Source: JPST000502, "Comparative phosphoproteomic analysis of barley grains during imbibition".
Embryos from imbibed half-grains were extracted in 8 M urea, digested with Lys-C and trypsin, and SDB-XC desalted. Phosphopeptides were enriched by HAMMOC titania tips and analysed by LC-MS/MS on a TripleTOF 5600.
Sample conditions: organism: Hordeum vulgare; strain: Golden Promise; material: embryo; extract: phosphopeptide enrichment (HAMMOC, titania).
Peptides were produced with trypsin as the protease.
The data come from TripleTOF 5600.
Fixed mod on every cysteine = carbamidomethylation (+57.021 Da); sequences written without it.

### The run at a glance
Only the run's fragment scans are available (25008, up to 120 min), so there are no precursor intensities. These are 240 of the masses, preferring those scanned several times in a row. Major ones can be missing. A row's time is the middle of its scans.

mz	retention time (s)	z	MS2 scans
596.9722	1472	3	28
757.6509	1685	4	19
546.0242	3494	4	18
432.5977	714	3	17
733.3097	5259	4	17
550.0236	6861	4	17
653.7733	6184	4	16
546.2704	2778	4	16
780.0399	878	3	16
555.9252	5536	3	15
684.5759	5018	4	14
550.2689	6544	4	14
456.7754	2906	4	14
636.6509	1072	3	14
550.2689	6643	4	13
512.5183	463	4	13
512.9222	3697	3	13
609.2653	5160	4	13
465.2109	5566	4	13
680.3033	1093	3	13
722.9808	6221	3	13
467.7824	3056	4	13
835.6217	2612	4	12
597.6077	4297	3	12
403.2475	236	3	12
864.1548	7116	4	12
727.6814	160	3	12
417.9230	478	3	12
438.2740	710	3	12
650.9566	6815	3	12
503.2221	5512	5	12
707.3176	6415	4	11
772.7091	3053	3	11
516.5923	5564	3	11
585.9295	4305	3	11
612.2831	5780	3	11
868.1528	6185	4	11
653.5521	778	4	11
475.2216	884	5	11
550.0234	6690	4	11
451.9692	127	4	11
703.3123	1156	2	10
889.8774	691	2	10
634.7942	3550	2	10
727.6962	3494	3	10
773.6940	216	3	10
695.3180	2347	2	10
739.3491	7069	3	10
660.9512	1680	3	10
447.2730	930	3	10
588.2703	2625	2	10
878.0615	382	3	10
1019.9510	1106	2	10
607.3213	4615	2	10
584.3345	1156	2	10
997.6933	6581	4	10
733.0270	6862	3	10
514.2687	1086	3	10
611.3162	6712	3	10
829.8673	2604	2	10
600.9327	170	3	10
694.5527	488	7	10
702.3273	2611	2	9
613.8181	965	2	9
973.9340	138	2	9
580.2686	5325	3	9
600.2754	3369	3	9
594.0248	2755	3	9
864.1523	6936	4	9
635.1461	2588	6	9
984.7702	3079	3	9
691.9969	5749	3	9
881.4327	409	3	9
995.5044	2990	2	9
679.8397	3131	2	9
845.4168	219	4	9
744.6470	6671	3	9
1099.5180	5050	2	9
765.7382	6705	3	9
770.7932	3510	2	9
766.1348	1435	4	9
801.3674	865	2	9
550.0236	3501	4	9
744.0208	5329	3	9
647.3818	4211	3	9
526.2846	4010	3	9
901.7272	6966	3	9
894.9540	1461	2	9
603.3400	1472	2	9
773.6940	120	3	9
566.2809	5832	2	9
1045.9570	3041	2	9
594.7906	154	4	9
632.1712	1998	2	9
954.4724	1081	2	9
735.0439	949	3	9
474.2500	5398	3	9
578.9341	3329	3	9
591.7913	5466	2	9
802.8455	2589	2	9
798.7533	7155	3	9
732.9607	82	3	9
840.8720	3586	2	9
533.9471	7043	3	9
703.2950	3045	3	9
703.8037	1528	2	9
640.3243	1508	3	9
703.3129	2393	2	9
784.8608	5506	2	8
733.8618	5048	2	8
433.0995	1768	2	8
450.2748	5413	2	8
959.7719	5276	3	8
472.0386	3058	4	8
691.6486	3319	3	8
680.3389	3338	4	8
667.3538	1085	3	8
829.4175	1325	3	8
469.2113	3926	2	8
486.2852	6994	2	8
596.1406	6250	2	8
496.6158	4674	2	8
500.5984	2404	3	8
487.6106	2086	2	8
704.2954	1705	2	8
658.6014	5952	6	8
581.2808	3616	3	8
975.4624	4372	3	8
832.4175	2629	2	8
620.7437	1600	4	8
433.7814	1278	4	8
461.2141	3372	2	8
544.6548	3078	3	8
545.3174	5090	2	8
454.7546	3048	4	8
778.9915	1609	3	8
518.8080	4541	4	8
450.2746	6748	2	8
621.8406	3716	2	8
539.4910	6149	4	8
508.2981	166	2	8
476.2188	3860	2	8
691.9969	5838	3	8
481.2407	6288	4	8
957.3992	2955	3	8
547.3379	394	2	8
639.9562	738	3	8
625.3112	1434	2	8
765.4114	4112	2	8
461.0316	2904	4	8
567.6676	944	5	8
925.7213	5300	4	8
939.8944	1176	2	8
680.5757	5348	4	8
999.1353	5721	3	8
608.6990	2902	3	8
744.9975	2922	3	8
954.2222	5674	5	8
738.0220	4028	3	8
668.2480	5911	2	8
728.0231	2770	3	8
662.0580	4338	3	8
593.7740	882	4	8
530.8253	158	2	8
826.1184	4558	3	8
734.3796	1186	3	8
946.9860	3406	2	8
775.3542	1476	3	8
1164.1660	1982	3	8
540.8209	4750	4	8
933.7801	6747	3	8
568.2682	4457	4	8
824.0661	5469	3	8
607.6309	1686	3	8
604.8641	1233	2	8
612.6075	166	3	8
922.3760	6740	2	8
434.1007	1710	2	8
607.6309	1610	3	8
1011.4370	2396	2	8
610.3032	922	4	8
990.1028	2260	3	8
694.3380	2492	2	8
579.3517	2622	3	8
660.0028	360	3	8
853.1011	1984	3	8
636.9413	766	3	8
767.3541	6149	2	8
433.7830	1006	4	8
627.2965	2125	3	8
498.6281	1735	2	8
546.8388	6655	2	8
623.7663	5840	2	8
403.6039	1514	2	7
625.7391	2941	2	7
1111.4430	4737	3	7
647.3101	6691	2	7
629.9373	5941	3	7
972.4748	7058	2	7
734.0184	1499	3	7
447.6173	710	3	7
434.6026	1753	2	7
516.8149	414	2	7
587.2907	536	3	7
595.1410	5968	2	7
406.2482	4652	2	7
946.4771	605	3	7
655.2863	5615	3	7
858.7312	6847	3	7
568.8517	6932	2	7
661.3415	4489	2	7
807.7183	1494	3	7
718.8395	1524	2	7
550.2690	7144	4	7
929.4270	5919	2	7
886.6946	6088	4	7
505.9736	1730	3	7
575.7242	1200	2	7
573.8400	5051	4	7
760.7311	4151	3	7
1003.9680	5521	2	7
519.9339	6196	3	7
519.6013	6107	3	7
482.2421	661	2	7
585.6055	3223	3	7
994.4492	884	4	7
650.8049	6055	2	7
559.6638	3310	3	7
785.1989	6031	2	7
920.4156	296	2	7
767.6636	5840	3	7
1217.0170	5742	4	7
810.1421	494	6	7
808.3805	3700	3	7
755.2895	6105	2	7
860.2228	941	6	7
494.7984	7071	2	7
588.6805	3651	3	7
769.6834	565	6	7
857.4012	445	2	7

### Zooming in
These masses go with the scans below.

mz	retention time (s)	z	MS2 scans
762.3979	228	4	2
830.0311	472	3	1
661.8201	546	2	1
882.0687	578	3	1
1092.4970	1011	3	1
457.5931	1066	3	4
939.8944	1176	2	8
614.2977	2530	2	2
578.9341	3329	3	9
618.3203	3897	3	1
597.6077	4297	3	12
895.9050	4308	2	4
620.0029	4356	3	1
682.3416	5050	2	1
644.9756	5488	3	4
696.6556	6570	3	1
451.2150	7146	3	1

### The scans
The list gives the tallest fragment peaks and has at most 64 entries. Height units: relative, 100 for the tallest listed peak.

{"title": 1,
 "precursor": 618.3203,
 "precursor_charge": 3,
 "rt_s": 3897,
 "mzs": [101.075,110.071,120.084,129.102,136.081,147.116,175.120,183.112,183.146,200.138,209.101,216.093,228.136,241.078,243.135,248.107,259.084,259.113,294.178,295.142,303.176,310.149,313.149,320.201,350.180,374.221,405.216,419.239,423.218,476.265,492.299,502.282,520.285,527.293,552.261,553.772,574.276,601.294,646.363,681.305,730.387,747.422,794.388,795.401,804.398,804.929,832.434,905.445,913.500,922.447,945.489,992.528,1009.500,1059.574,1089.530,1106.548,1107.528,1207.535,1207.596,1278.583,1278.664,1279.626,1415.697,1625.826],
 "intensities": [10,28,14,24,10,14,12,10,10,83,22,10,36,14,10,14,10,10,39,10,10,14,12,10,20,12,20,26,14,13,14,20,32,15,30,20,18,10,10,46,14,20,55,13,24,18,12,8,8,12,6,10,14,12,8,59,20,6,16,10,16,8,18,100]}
Annotation: 294.178 = y2, 423.218 = y3, 552.261 = y4, 681.305 = y5, 794.388 = y6, 922.447 = y7, 1009.500 = y8, 1106.548 = y9, 553.772 = y9^2, 1207.596 = y10, 1415.697 = y12, 1625.826 = y14, 228.136 = b2, 646.363 = b6, 747.422 = b7, 1059.574 = b10, 129.102 = y1-18, 405.216 = y3-18, 1089.530 = y9-17, 804.398 = y14-18^2, 730.387 = b7-17, 913.500 = b9-18, 200.138 = a2, 243.135 = int. LE, 419.239 = int. PLHA, 110.071 = imm H
Best match: NLPLHATPSQLEEEFK
Reliability: 99%

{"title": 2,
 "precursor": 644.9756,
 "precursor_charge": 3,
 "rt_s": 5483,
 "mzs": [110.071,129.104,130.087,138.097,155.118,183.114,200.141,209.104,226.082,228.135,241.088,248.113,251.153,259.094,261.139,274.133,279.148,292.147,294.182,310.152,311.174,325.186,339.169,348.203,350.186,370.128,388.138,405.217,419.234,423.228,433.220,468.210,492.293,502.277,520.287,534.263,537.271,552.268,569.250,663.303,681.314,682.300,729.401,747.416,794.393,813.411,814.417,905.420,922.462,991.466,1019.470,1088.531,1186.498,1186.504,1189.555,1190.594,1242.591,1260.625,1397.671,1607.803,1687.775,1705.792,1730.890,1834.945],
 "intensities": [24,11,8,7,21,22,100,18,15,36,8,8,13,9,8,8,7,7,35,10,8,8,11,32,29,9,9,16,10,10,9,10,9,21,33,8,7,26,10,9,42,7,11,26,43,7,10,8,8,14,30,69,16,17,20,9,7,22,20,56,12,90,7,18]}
Compared with scan 1, this peptide measures about 79.97 Da heavier. Recurring here: scan 1's b2, b7, y2, y3, y4, y5, y6 and y7. Moved by the same mass: scan 1's y9 to 1186.504, y14 to 1705.792.
Annotation: 294.182 = y2, 423.228 = y3, 552.268 = y4, 681.314 = y5, 794.393 = y6, 922.462 = y7, 1186.504 = y9, 1705.792 = y14, 228.135 = b2, 325.186 = b3, 747.416 = b7, 129.104 = y1-18, 130.087 = y1-17, 405.217 = y3-18, 534.263 = y4-18, 663.303 = y5-18, 905.420 = y7-17, 991.466 = y8-98, 1088.531 = y9-98, 1260.625 = y11-98, 1397.671 = y12-98, 1607.803 = y14-98, 1687.775 = y14-18, 729.401 = b7-18, 200.141 = a2, 209.104 = int. HA, 251.153 = int. LH, 259.094 = int. EE, 310.152 = int. HAT, 348.203 = int. PLH, 370.128 = int. EEE-18, 388.138 = int. EEE, 520.287 = int. PLHAT, 110.071 = imm H
Best match: NLPLHATPS(ph)QLEEEFK
Reliability: 99%

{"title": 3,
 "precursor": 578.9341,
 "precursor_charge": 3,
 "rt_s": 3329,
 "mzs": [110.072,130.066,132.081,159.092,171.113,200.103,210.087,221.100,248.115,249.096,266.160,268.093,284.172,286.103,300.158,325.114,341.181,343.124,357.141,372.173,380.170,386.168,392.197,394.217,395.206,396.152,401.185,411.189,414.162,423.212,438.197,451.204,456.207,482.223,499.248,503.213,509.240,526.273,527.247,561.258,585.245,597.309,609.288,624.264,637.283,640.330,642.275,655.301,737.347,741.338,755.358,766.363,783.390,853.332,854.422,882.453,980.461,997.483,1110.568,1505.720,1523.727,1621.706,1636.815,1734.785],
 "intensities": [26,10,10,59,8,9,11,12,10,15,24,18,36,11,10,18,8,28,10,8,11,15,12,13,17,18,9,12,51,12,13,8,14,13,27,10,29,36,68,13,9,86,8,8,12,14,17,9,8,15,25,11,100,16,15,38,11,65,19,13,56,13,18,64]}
Annotation: 284.172 = y2, 526.273 = y4, 597.309 = y5, 783.390 = y6, 392.197 = y6^2, 882.453 = y7, 997.483 = y8, 499.248 = y8^2, 1110.568 = y9, 1621.706 = y14, 171.113 = b2, 853.332 = b8, 266.160 = y2-18, 394.217 = y3-18, 395.206 = y3-17, 509.240 = y4-17, 766.363 = y6-17, 980.461 = y8-17, 1523.727 = y14-98, 341.181 = b4-98, 456.207 = b5-98, 527.247 = b6-98, 640.330 = b7-98, 755.358 = b8-98, 854.422 = b9-98, 1734.785 = parent, 300.158 = int. DAI, 380.170 = int. NQH, 451.204 = int. ANQH, 110.072 = imm H, 159.092 = imm W
Best match: IGS(ph)TDAIDVWANQHK
Reliability: 65%
Other contenders: IGST(ph)DAIDVWANQHK 30%

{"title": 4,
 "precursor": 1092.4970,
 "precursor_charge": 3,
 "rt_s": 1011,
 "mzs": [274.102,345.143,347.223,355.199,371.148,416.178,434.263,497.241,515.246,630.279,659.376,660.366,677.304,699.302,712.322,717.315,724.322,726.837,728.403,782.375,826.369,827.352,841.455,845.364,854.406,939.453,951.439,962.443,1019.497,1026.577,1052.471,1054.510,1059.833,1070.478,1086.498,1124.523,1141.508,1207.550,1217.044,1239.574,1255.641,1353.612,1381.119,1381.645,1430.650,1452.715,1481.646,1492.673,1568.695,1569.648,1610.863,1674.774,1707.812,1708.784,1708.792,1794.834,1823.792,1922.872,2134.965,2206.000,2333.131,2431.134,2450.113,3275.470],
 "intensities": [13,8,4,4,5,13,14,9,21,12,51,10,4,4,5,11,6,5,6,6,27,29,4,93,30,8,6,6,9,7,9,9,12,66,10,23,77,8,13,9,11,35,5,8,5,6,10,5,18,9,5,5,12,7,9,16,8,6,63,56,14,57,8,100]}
Annotation: 347.223 = y3, 826.369 = y8, 939.453 = y9, 1124.523 = y11, 1239.574 = y12, 1353.612 = y13, 677.304 = y13^2, 726.837 = y14^2, 1707.812 = y17, 854.406 = y17^2, 1794.834 = y18, 962.443 = y19^2, 2134.965 = y21, 2206.000 = y22, 2431.134 = y25, 1381.119 = y28^2, 1430.650 = y29^2, 274.102 = b3, 345.143 = b4, 416.178 = b5, 515.246 = b6, 630.279 = b7, 717.315 = b8, 845.364 = b9, 1070.478 = b12, 1141.508 = b13, 1481.646 = b16, 1568.695 = b17, 1823.792 = b20, 1922.872 = b21, 2450.113 = b26, 728.403 = y8-98, 1026.577 = y11-98, 1255.641 = y13-98, 1054.510 = y22-98^2, 2333.131 = y25-98, 1207.550 = y25-17^2, 1381.645 = y29-98^2, 1452.715 = y31-98^2, 1492.673 = y31-18^2, 497.241 = b6-18, 699.302 = b8-18, 827.352 = b9-18, 1052.471 = b12-18, 1059.833 = parent-98^3, 1086.498 = parent-18^3, 3275.470 = parent, 355.199 = int. PSAV
Best match: SDAAAVDSQPGAAPNESPSAVNN(deam)GQLSPGAS(ph)TVK
Reliability: 85%

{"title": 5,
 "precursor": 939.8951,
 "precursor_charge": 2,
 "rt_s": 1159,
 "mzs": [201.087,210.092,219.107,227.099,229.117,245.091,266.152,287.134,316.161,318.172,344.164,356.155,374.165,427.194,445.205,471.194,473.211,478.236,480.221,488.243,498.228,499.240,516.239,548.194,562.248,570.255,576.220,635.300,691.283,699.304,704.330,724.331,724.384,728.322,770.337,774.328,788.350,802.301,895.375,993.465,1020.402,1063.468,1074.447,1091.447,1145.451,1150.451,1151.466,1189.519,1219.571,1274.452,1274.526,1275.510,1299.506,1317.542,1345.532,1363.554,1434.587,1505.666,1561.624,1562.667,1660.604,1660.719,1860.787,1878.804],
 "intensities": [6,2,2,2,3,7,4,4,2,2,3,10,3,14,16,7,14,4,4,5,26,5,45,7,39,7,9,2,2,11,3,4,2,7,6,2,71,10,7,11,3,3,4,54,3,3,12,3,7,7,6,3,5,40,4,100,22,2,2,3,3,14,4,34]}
Annotation: 318.172 = y3, 562.248 = y5, 691.283 = y6, 788.350 = y7, 1151.466 = y10, 1363.554 = y12, 1434.587 = y13, 1562.667 = y15, 374.165 = b5, 445.205 = b6, 516.239 = b7, 728.322 = b9, 1091.447 = b12, 1317.542 = b14, 1561.624 = b16, 1660.719 = b17, 201.087 = y2-18, 770.337 = y7-18, 1345.532 = y12-18, 356.155 = b5-18, 427.194 = b6-18, 498.228 = b7-18, 993.465 = b12-98, 1219.571 = b14-98, 1299.506 = b14-18, 229.117 = int. VE, 287.134 = int. ASGA, 344.164 = int. PM(ox)V, 471.194 = int. PEPM(ox), 473.211 = int. EPM(ox)V, 699.304 = int. PEPM(ox)VE
Best match: ASASGAAPDS(ph)PVPEPM(ox)VEA
Reliability: 99%

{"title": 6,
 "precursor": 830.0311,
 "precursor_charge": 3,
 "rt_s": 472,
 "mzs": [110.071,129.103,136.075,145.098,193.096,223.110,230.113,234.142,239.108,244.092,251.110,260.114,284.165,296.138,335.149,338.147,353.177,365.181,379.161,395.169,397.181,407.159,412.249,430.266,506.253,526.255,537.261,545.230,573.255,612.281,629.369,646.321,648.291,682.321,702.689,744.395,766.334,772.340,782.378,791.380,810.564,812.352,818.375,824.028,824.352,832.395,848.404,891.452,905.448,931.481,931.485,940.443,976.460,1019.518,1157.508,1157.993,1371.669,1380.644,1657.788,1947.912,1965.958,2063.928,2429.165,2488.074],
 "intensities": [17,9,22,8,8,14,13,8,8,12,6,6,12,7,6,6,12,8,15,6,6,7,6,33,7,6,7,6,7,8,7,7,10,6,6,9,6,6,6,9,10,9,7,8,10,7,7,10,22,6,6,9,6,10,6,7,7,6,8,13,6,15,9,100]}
Annotation: 234.142 = y2, 430.266 = y4, 629.369 = y6, 744.395 = y7, 891.452 = y8, 1019.518 = y10, 1371.669 = y13, 905.448 = y17^2, 2063.928 = y19, 1157.508 = y21^2, 129.103 = y1-18, 412.249 = y4-18, 791.380 = y15-17^2, 848.404 = y16-17^2, 1965.958 = y19-98, 244.092 = b3-18, 407.159 = b4-18, 824.028 = parent-18^3, 824.352 = parent-17^3, 2488.074 = parent, 230.113 = int. TGA, 296.138 = int. HTG, 110.071 = imm H, 136.075 = imm Y
Best match: SSSYSS(ph)PNNLNHTGAFDAQPVSK
Reliability: 55%
Other contenders: SSS(ph)YSSPNNLNHTGAFDAQPVSK 15%; SSSYS(ph)SPNNLNHTGAFDAQPVSK 5%

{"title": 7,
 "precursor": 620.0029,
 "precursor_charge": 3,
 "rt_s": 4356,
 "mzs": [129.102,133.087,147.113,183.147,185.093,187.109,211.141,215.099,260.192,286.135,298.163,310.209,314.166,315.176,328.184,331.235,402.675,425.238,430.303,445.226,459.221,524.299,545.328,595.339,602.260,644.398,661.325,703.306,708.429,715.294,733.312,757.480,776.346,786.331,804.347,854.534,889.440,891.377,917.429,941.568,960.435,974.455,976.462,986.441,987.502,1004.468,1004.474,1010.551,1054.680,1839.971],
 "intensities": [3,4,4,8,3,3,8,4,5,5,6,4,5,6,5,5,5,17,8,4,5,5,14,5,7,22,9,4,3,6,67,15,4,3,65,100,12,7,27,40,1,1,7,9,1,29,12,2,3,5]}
Annotation: 147.113 = y1, 331.235 = y3, 430.303 = y4, 545.328 = y5, 644.398 = y6, 757.480 = y7, 854.534 = y8, 941.568 = y9, 315.176 = b3, 733.312 = b7, 804.347 = b8, 402.675 = b8^2, 917.429 = b9, 459.221 = b9^2, 1004.468 = b10, 129.102 = y1-18, 715.294 = b7-18, 786.331 = b8-18, 986.441 = b10-18, 889.440 = a9, 976.462 = a10, 185.093 = int. SP, 328.184 = int. LVD, 425.238 = int. PLVD
Best match: TGRESSDALSPLVDVALK
Reliability: 99%

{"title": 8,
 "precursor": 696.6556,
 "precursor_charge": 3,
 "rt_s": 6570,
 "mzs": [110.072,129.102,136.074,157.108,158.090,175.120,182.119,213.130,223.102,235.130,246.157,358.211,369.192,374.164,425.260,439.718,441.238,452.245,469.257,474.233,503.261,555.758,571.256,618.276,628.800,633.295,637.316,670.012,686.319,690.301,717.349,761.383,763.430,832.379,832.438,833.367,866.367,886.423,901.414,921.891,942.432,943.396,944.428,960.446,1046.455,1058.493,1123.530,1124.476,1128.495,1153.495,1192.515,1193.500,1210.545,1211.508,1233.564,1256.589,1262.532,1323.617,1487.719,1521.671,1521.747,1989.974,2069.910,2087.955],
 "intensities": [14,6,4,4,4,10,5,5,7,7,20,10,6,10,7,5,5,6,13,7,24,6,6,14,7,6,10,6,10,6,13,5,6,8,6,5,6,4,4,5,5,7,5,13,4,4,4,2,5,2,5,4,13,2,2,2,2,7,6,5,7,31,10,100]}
Annotation: 175.120 = y1, 246.157 = y2, 503.261 = y5, 618.276 = y6, 717.349 = y7, 832.379 = y8, 960.446 = y9, 1123.530 = y10, 1210.545 = y11, 1323.617 = y12, 1521.747 = y14, 761.383 = y14^2, 439.718 = b7^2, 1256.589 = b10, 628.800 = b10^2, 686.319 = b11^2, 921.891 = b16^2, 157.108 = y1-18, 158.090 = y1-17, 942.432 = y9-18, 943.396 = y9-17, 1192.515 = y11-18, 1193.500 = y11-17, 469.257 = b4-98, 235.130 = b4-98^2, 374.164 = b6-18^2, 474.233 = b8-18^2, 555.758 = b9-18^2, 637.316 = b11-98^2, 1487.719 = b13-98, 2087.955 = parent, 136.074 = imm Y
Best match: RSRS(ph)PTLSYQDVDGAEAR
Reliability: 80%
Other contenders: RS(ph)RSPTLSYQDVDGAEAR 15%

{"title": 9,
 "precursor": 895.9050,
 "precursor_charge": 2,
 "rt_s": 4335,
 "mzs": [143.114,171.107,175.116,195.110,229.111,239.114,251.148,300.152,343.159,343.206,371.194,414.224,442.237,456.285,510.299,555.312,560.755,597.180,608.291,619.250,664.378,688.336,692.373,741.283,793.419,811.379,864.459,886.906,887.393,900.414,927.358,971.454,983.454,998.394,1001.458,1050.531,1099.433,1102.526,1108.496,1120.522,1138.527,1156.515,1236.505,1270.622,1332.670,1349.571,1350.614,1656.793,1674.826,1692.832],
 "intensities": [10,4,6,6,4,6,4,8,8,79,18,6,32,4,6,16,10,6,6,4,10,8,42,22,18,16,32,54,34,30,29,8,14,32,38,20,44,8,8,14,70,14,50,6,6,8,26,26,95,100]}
Annotation: 175.116 = y1, 343.206 = y3, 741.283 = y7, 927.358 = y9, 998.394 = y10, 1099.433 = y11, 1236.505 = y12, 1349.571 = y13, 300.152 = b3, 371.194 = b4, 442.237 = b5, 555.312 = b6, 692.373 = b7, 793.419 = b8, 864.459 = b9, 1050.531 = b11, 900.414 = y10-98, 1001.458 = y11-98, 1138.527 = y12-98, 1350.614 = b15-98, 664.378 = a7, 886.906 = parent-18^2, 887.393 = parent-17^2, 239.114 = int. HT
Best match: AVEAALHTAGEGSSS(ph)PAR
Reliability: 90%
Other contenders: AVEAALHTAGEGS(ph)SSPAR 5%

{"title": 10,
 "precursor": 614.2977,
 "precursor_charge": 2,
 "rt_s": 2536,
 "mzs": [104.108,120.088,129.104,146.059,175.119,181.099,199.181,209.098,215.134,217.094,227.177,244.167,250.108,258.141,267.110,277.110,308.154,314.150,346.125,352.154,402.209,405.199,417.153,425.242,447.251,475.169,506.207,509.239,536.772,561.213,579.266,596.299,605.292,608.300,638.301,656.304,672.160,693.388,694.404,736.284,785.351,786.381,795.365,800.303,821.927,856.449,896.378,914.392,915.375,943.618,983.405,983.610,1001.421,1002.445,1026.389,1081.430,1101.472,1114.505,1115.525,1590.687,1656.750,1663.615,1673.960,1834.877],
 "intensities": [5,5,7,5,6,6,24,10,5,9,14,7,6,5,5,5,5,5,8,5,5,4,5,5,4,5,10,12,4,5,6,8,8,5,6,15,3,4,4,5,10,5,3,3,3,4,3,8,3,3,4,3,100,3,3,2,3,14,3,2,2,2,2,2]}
Annotation: 656.304 = y5, 785.351 = y6, 914.392 = y7, 1001.421 = y8, 1114.505 = y9, 227.177 = b2, 129.104 = y1-18, 638.301 = y5-18, 896.378 = y7-18, 983.405 = y8-18, 425.242 = b4-18, 199.181 = a2, 605.292 = parent-18^2, 346.125 = int. SEE
Best match: LLSEETS(ph)LQK
Reliability: 55%
Other contenders: LLSEET(ph)SLQK 35%

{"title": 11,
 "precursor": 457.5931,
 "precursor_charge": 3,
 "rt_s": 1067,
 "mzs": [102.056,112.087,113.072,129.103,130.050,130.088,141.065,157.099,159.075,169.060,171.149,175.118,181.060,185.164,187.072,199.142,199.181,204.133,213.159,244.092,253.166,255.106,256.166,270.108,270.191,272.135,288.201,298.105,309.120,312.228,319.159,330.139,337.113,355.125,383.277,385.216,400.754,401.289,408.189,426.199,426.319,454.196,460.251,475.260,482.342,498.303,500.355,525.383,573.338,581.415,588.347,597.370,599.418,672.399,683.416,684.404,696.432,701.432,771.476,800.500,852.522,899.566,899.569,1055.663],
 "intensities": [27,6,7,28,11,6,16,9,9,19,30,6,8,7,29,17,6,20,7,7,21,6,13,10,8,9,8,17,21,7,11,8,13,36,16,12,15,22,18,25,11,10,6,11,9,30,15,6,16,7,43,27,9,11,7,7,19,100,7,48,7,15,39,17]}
Annotation: 204.133 = y2, 319.159 = y3, 475.260 = y4, 588.347 = y5, 701.432 = y6, 800.500 = y7, 400.754 = y7^2, 899.566 = y8, 1055.663 = y10, 187.072 = b2, 129.103 = y1-18, 130.088 = y1-17, 684.404 = y6-17, 169.060 = b2-18, 298.105 = b3-18, 355.125 = b4-18, 454.196 = b5-18, 102.056 = a1, 159.075 = a2, 171.149 = int. VV-28, 185.164 = int. VL-28, 199.142 = int. VV, 213.159 = int. VL, 244.092 = int. GEG, 256.166 = int. GVV, 270.191 = int. LR, 272.135 = int. RN(deam), 312.228 = int. VVL, 383.277 = int. LLR, 482.342 = int. VLLR, 498.303 = int. LLRN(deam), 112.087 = imm R-17
Best match: EGEGVVVLLRN(deam)GK
Reliability: 99%

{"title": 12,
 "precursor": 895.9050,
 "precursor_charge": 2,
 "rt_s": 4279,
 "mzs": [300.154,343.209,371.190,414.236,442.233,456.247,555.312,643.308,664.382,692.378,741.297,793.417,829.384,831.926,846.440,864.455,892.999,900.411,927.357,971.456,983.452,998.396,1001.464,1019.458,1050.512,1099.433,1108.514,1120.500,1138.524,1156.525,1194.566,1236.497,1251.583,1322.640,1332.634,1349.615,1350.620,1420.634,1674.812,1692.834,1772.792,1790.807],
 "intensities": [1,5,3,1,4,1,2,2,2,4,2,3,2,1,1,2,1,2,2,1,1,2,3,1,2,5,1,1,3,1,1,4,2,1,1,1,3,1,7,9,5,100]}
Same precursor as scan 9. The peaks in common include that scan's b9, b11, y3, y7, y9, y10, y11 and y12.
Annotation: 343.209 = y3, 741.297 = y7, 927.357 = y9, 998.396 = y10, 1099.433 = y11, 1236.497 = y12, 1420.634 = y14, 300.154 = b3, 371.190 = b4, 442.233 = b5, 555.312 = b6, 692.378 = b7, 793.417 = b8, 864.455 = b9, 1050.512 = b11, 1194.566 = b13, 643.308 = y7-98, 829.384 = y9-98, 900.411 = y10-98, 1001.464 = y11-98, 1138.524 = y12-98, 1251.583 = y13-98, 1322.640 = y14-98, 846.440 = b9-18, 1350.620 = b15-98, 414.236 = a5, 1790.807 = parent
Best match: AVEAALHTAGEGSSS(ph)PAR
Reliability: 85%
Other contenders: AVEAALHTAGEGSS(ph)SPAR 10%

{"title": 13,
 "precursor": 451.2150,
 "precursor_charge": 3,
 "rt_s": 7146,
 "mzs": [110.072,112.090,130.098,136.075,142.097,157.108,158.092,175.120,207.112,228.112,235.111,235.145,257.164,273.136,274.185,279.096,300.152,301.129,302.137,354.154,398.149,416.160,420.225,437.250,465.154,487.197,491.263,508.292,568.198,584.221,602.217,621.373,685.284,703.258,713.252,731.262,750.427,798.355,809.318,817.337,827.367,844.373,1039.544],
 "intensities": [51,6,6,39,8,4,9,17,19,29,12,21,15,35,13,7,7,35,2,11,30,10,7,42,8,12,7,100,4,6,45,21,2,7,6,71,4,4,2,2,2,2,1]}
Annotation: 175.120 = y1, 274.185 = y2, 437.250 = y3, 508.292 = y4, 621.373 = y5, 750.427 = y6, 301.129 = b2, 416.160 = b3, 487.197 = b4, 602.217 = b5, 731.262 = b6, 157.108 = y1-18, 158.092 = y1-17, 257.164 = y2-17, 420.225 = y3-17, 491.263 = y4-17, 398.149 = b3-18, 584.221 = b5-18, 713.252 = b6-18, 273.136 = a2, 279.096 = int. YD, 110.072 = imm H, 136.075 = imm Y
Best match: HYDADEIAYVR
Reliability: 99%

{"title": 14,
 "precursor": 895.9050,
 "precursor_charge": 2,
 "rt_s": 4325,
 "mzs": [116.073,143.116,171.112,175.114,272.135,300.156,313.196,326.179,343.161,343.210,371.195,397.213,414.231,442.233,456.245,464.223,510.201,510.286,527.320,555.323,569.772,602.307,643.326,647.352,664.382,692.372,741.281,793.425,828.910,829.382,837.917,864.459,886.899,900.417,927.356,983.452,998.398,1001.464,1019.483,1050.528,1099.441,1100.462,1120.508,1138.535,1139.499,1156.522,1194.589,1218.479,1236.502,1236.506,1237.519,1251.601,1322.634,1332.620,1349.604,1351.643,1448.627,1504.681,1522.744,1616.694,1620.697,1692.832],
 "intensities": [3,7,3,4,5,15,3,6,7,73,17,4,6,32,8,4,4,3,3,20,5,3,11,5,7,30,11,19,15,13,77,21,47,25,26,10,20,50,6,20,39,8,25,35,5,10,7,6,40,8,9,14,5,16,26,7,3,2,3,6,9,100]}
The same precursor as scan 9 and at about the same time. The peaks in common include that scan's b9, b11, y3, y7, y9, y10, y11 and y12.
Annotation: 343.210 = y3, 510.201 = y4, 741.281 = y7, 927.356 = y9, 998.398 = y10, 1099.441 = y11, 1236.502 = y12, 1349.604 = y13, 1620.697 = y16, 171.112 = b2, 300.156 = b3, 371.195 = b4, 442.233 = b5, 555.323 = b6, 692.372 = b7, 793.425 = b8, 864.459 = b9, 1050.528 = b11, 1194.589 = b13, 1448.627 = b15, 1616.694 = b17, 326.179 = y3-17, 643.326 = y7-98, 829.382 = y9-98, 900.417 = y10-98, 1001.464 = y11-98, 1138.535 = y12-98, 1218.479 = y12-18, 569.772 = y12-98^2, 1251.601 = y13-98, 1322.634 = y14-98, 1522.744 = y16-98, 143.116 = a2, 527.320 = a6, 664.382 = a7, 886.899 = parent-18^2
Best match: AVEAALHTAGEGSSS(ph)PAR
Reliability: 90%

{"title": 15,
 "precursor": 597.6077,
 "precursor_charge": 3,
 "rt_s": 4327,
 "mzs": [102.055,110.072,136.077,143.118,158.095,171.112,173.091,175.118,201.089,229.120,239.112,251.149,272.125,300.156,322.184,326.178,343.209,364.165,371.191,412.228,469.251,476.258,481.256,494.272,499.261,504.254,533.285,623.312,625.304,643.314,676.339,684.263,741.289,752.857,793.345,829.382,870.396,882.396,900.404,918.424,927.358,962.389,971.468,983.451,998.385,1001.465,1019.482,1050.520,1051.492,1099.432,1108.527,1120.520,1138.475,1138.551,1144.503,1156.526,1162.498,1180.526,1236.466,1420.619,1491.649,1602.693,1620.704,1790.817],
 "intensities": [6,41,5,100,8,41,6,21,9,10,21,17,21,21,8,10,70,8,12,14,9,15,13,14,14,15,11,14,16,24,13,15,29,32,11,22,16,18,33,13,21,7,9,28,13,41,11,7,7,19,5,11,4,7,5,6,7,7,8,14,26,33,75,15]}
Same neutral mass as scan 9, at another charge and at about the same time. Shared peaks include that scan's b4, b11, y1, y3, y7, y9, y10 and y11.
Annotation: 175.118 = y1, 343.209 = y3, 684.263 = y6, 741.289 = y7, 927.358 = y9, 998.385 = y10, 1099.432 = y11, 1420.619 = y14, 1491.649 = y15, 1620.704 = y16, 171.112 = b2, 300.156 = b3, 371.191 = b4, 1050.520 = b11, 158.095 = y1-17, 326.178 = y3-17, 412.228 = y4-98, 499.261 = y5-98, 643.314 = y7-98, 829.382 = y9-98, 900.404 = y10-98, 1001.465 = y11-98, 1602.693 = y16-18, 143.118 = a2, 173.091 = int. TA, 239.112 = int. HT, 251.149 = int. LH, 272.125 = int. EAA, 322.184 = int. ALH, 102.055 = imm E, 110.072 = imm H
Best match: AVEAALHTAGEGSSS(ph)PAR
Reliability: 95%

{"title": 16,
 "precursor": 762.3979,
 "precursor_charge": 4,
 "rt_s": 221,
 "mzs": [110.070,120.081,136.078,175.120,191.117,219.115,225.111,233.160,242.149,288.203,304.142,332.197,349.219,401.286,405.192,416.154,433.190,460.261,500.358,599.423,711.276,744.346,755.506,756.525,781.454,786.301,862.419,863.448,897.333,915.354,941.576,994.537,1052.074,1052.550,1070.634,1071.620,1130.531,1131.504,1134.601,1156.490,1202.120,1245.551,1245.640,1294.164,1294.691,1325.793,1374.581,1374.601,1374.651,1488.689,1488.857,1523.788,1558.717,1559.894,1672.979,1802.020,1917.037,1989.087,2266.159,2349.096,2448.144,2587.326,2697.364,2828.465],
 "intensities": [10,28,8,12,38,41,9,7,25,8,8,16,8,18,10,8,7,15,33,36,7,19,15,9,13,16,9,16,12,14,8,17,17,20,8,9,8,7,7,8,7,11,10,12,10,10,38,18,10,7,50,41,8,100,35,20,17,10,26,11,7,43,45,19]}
Annotation: 175.120 = y1, 288.203 = y2, 401.286 = y3, 500.358 = y4, 599.423 = y5, 755.506 = y7, 941.576 = y9, 1070.634 = y10, 1325.793 = y12, 1488.857 = y13, 1559.894 = y14, 1672.979 = y15, 1802.020 = y16, 1917.037 = y17, 994.537 = y18^2, 1052.074 = y19^2, 2266.159 = y20, 1202.120 = y21^2, 1245.640 = y22^2, 2587.326 = y23, 1294.164 = y23^2, 2828.465 = y25, 219.115 = b2, 332.197 = b3, 460.261 = b4, 1130.531 = b10, 1245.551 = b11, 1374.601 = b12, 744.346 = b13^2, 1558.717 = b14, 2349.096 = b21, 2448.144 = b22, 2697.364 = y24-18, 191.117 = a2, 1523.788 = parent^2, 242.149 = int. LQ, 416.154 = int. HYD, 110.070 = imm H, 120.081 = imm F, 136.078 = imm Y
Best match: AFLQPSHYDADEIAYVREGEGVVVLLR
Reliability: 99%

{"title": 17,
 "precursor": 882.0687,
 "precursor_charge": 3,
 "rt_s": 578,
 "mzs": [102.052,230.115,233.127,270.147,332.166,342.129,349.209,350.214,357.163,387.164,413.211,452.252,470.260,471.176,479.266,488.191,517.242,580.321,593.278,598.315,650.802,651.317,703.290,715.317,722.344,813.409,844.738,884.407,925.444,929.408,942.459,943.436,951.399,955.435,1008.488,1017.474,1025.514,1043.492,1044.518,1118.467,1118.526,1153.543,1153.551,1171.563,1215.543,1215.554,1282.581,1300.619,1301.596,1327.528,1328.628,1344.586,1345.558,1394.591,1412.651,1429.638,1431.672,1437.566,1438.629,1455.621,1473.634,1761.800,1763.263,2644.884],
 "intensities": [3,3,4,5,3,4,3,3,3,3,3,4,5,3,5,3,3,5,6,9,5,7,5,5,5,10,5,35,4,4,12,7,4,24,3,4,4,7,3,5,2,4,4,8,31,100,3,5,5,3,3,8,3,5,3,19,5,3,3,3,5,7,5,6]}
Annotation: 349.209 = y3, 593.278 = y5, 884.407 = y7, 955.435 = y8, 1215.554 = y10, 1344.586 = y11, 1473.634 = y12, 270.147 = b3, 470.260 = b5, 598.315 = b6, 813.409 = b8, 942.459 = b9, 1043.492 = b10, 1171.563 = b11, 1300.619 = b12, 1429.638 = b13, 1455.621 = y12-18, 452.252 = b5-18, 925.444 = b9-17, 1153.551 = b11-18, 1282.581 = b12-18, 230.115 = int. TQ
Best match: TPASLQSQETQEEPYAYQDETTK
Reliability: 98%

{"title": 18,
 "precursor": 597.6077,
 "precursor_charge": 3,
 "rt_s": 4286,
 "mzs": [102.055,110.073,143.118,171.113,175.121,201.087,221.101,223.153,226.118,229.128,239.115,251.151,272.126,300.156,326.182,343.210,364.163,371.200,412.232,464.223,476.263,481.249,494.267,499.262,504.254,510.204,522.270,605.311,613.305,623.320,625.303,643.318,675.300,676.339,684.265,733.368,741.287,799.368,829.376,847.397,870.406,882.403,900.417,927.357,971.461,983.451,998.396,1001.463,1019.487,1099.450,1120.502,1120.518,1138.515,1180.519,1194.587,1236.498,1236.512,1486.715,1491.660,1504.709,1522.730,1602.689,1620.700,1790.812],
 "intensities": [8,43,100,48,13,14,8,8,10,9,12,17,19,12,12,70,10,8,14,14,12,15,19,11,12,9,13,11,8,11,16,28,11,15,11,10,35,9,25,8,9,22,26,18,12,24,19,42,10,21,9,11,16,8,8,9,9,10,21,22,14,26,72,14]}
The same precursor as scan 15. Shared peaks include that scan's y3, y6, y7, y9, y10, y11, y15 and y16.
Annotation: 175.121 = y1, 343.210 = y3, 510.204 = y4, 684.265 = y6, 741.287 = y7, 927.357 = y9, 998.396 = y10, 1099.450 = y11, 1236.498 = y12, 675.300 = y13^2, 1491.660 = y15, 1620.700 = y16, 171.113 = b2, 300.156 = b3, 371.200 = b4, 1194.587 = b13, 229.128 = y2-17, 326.182 = y3-17, 412.232 = y4-98, 499.262 = y5-98, 643.318 = y7-98, 829.376 = y9-98, 900.417 = y10-98, 1001.463 = y11-98, 1138.515 = y12-98, 1522.730 = y16-98, 1602.689 = y16-18, 143.118 = a2, 1790.812 = parent, 201.087 = int. EA, 239.115 = int. HT, 251.151 = int. LH, 272.126 = int. EAA, 102.055 = imm E, 110.073 = imm H
Best match: AVEAALHTAGEGSSS(ph)PAR
Reliability: 98%

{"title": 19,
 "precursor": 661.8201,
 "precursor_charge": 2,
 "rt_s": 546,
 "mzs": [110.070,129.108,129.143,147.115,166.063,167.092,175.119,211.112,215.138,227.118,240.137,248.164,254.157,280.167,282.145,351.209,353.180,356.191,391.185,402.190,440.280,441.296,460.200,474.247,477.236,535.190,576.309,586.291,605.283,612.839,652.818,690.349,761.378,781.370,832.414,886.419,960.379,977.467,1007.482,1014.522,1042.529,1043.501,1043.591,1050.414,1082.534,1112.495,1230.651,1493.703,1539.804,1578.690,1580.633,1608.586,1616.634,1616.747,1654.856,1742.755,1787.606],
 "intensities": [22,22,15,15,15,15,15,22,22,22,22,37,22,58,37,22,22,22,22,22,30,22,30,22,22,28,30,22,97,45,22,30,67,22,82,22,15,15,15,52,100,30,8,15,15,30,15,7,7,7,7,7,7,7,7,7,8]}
Annotation: 147.115 = y1, 248.164 = y2, 477.236 = y4, 576.309 = y5, 690.349 = y6, 761.378 = y7, 832.414 = y8, 1112.495 = y10, 605.283 = y11^2, 460.200 = y4-17, 1014.522 = y10-98, 280.167 = b3-98, 612.839 = parent-98^2, 652.818 = parent-18^2
Best match: IPS(ph)IAANVNDTK
Reliability: 99%

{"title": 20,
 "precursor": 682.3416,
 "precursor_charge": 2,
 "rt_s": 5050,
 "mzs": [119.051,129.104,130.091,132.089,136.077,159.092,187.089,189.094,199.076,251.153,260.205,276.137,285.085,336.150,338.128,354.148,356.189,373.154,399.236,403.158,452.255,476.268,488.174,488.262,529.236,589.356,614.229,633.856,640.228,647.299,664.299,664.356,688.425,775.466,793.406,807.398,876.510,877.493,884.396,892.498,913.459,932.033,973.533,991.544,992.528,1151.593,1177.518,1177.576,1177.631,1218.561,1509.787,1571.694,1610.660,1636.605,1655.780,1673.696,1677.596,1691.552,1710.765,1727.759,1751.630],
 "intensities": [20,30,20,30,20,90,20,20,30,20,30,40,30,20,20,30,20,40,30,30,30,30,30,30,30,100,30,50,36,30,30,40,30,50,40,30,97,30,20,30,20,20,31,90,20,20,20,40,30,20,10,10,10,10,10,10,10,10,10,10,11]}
Annotation: 476.268 = y4, 589.356 = y5, 688.425 = y6, 775.466 = y7, 876.510 = y8, 991.544 = y9, 1177.631 = y10, 373.154 = b3, 488.174 = b4, 129.104 = y1-18, 973.533 = y9-18, 159.092 = imm W
Best match: DAWDTSVISEIK
Reliability: 99%

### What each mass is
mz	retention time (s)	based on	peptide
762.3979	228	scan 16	AFLQPSHYDADEIAYVREGEGVVVLLR
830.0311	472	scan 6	SSSYSS(ph)PNNLNHTGAFDAQPVSK (uncertain)
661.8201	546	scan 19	IPS(ph)IAANVNDTK
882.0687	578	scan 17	TPASLQSQETQEEPYAYQDETTK
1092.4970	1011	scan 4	SDAAAVDSQPGAAPNESPSAVNN(deam)GQLSPGAS(ph)TVK
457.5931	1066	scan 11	EGEGVVVLLRN(deam)GK
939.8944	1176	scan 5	ASASGAAPDS(ph)PVPEPM(ox)VEA
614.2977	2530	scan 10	LLSEETS(ph)LQK (site uncertain)
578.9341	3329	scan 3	IGS(ph)TDAIDVWANQHK (site uncertain)
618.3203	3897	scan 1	NLPLHATPSQLEEEFK
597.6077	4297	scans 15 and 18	AVEAALHTAGEGSSS(ph)PAR
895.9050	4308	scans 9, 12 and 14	AVEAALHTAGEGSSS(ph)PAR
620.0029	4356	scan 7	TGRESSDALSPLVDVALK
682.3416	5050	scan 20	DAWDTSVISEIK
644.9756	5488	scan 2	NLPLHATPS(ph)QLEEEFK
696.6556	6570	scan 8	RSRS(ph)PTLSYQDVDGAEAR (site uncertain)
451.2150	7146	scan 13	HYDADEIAYVR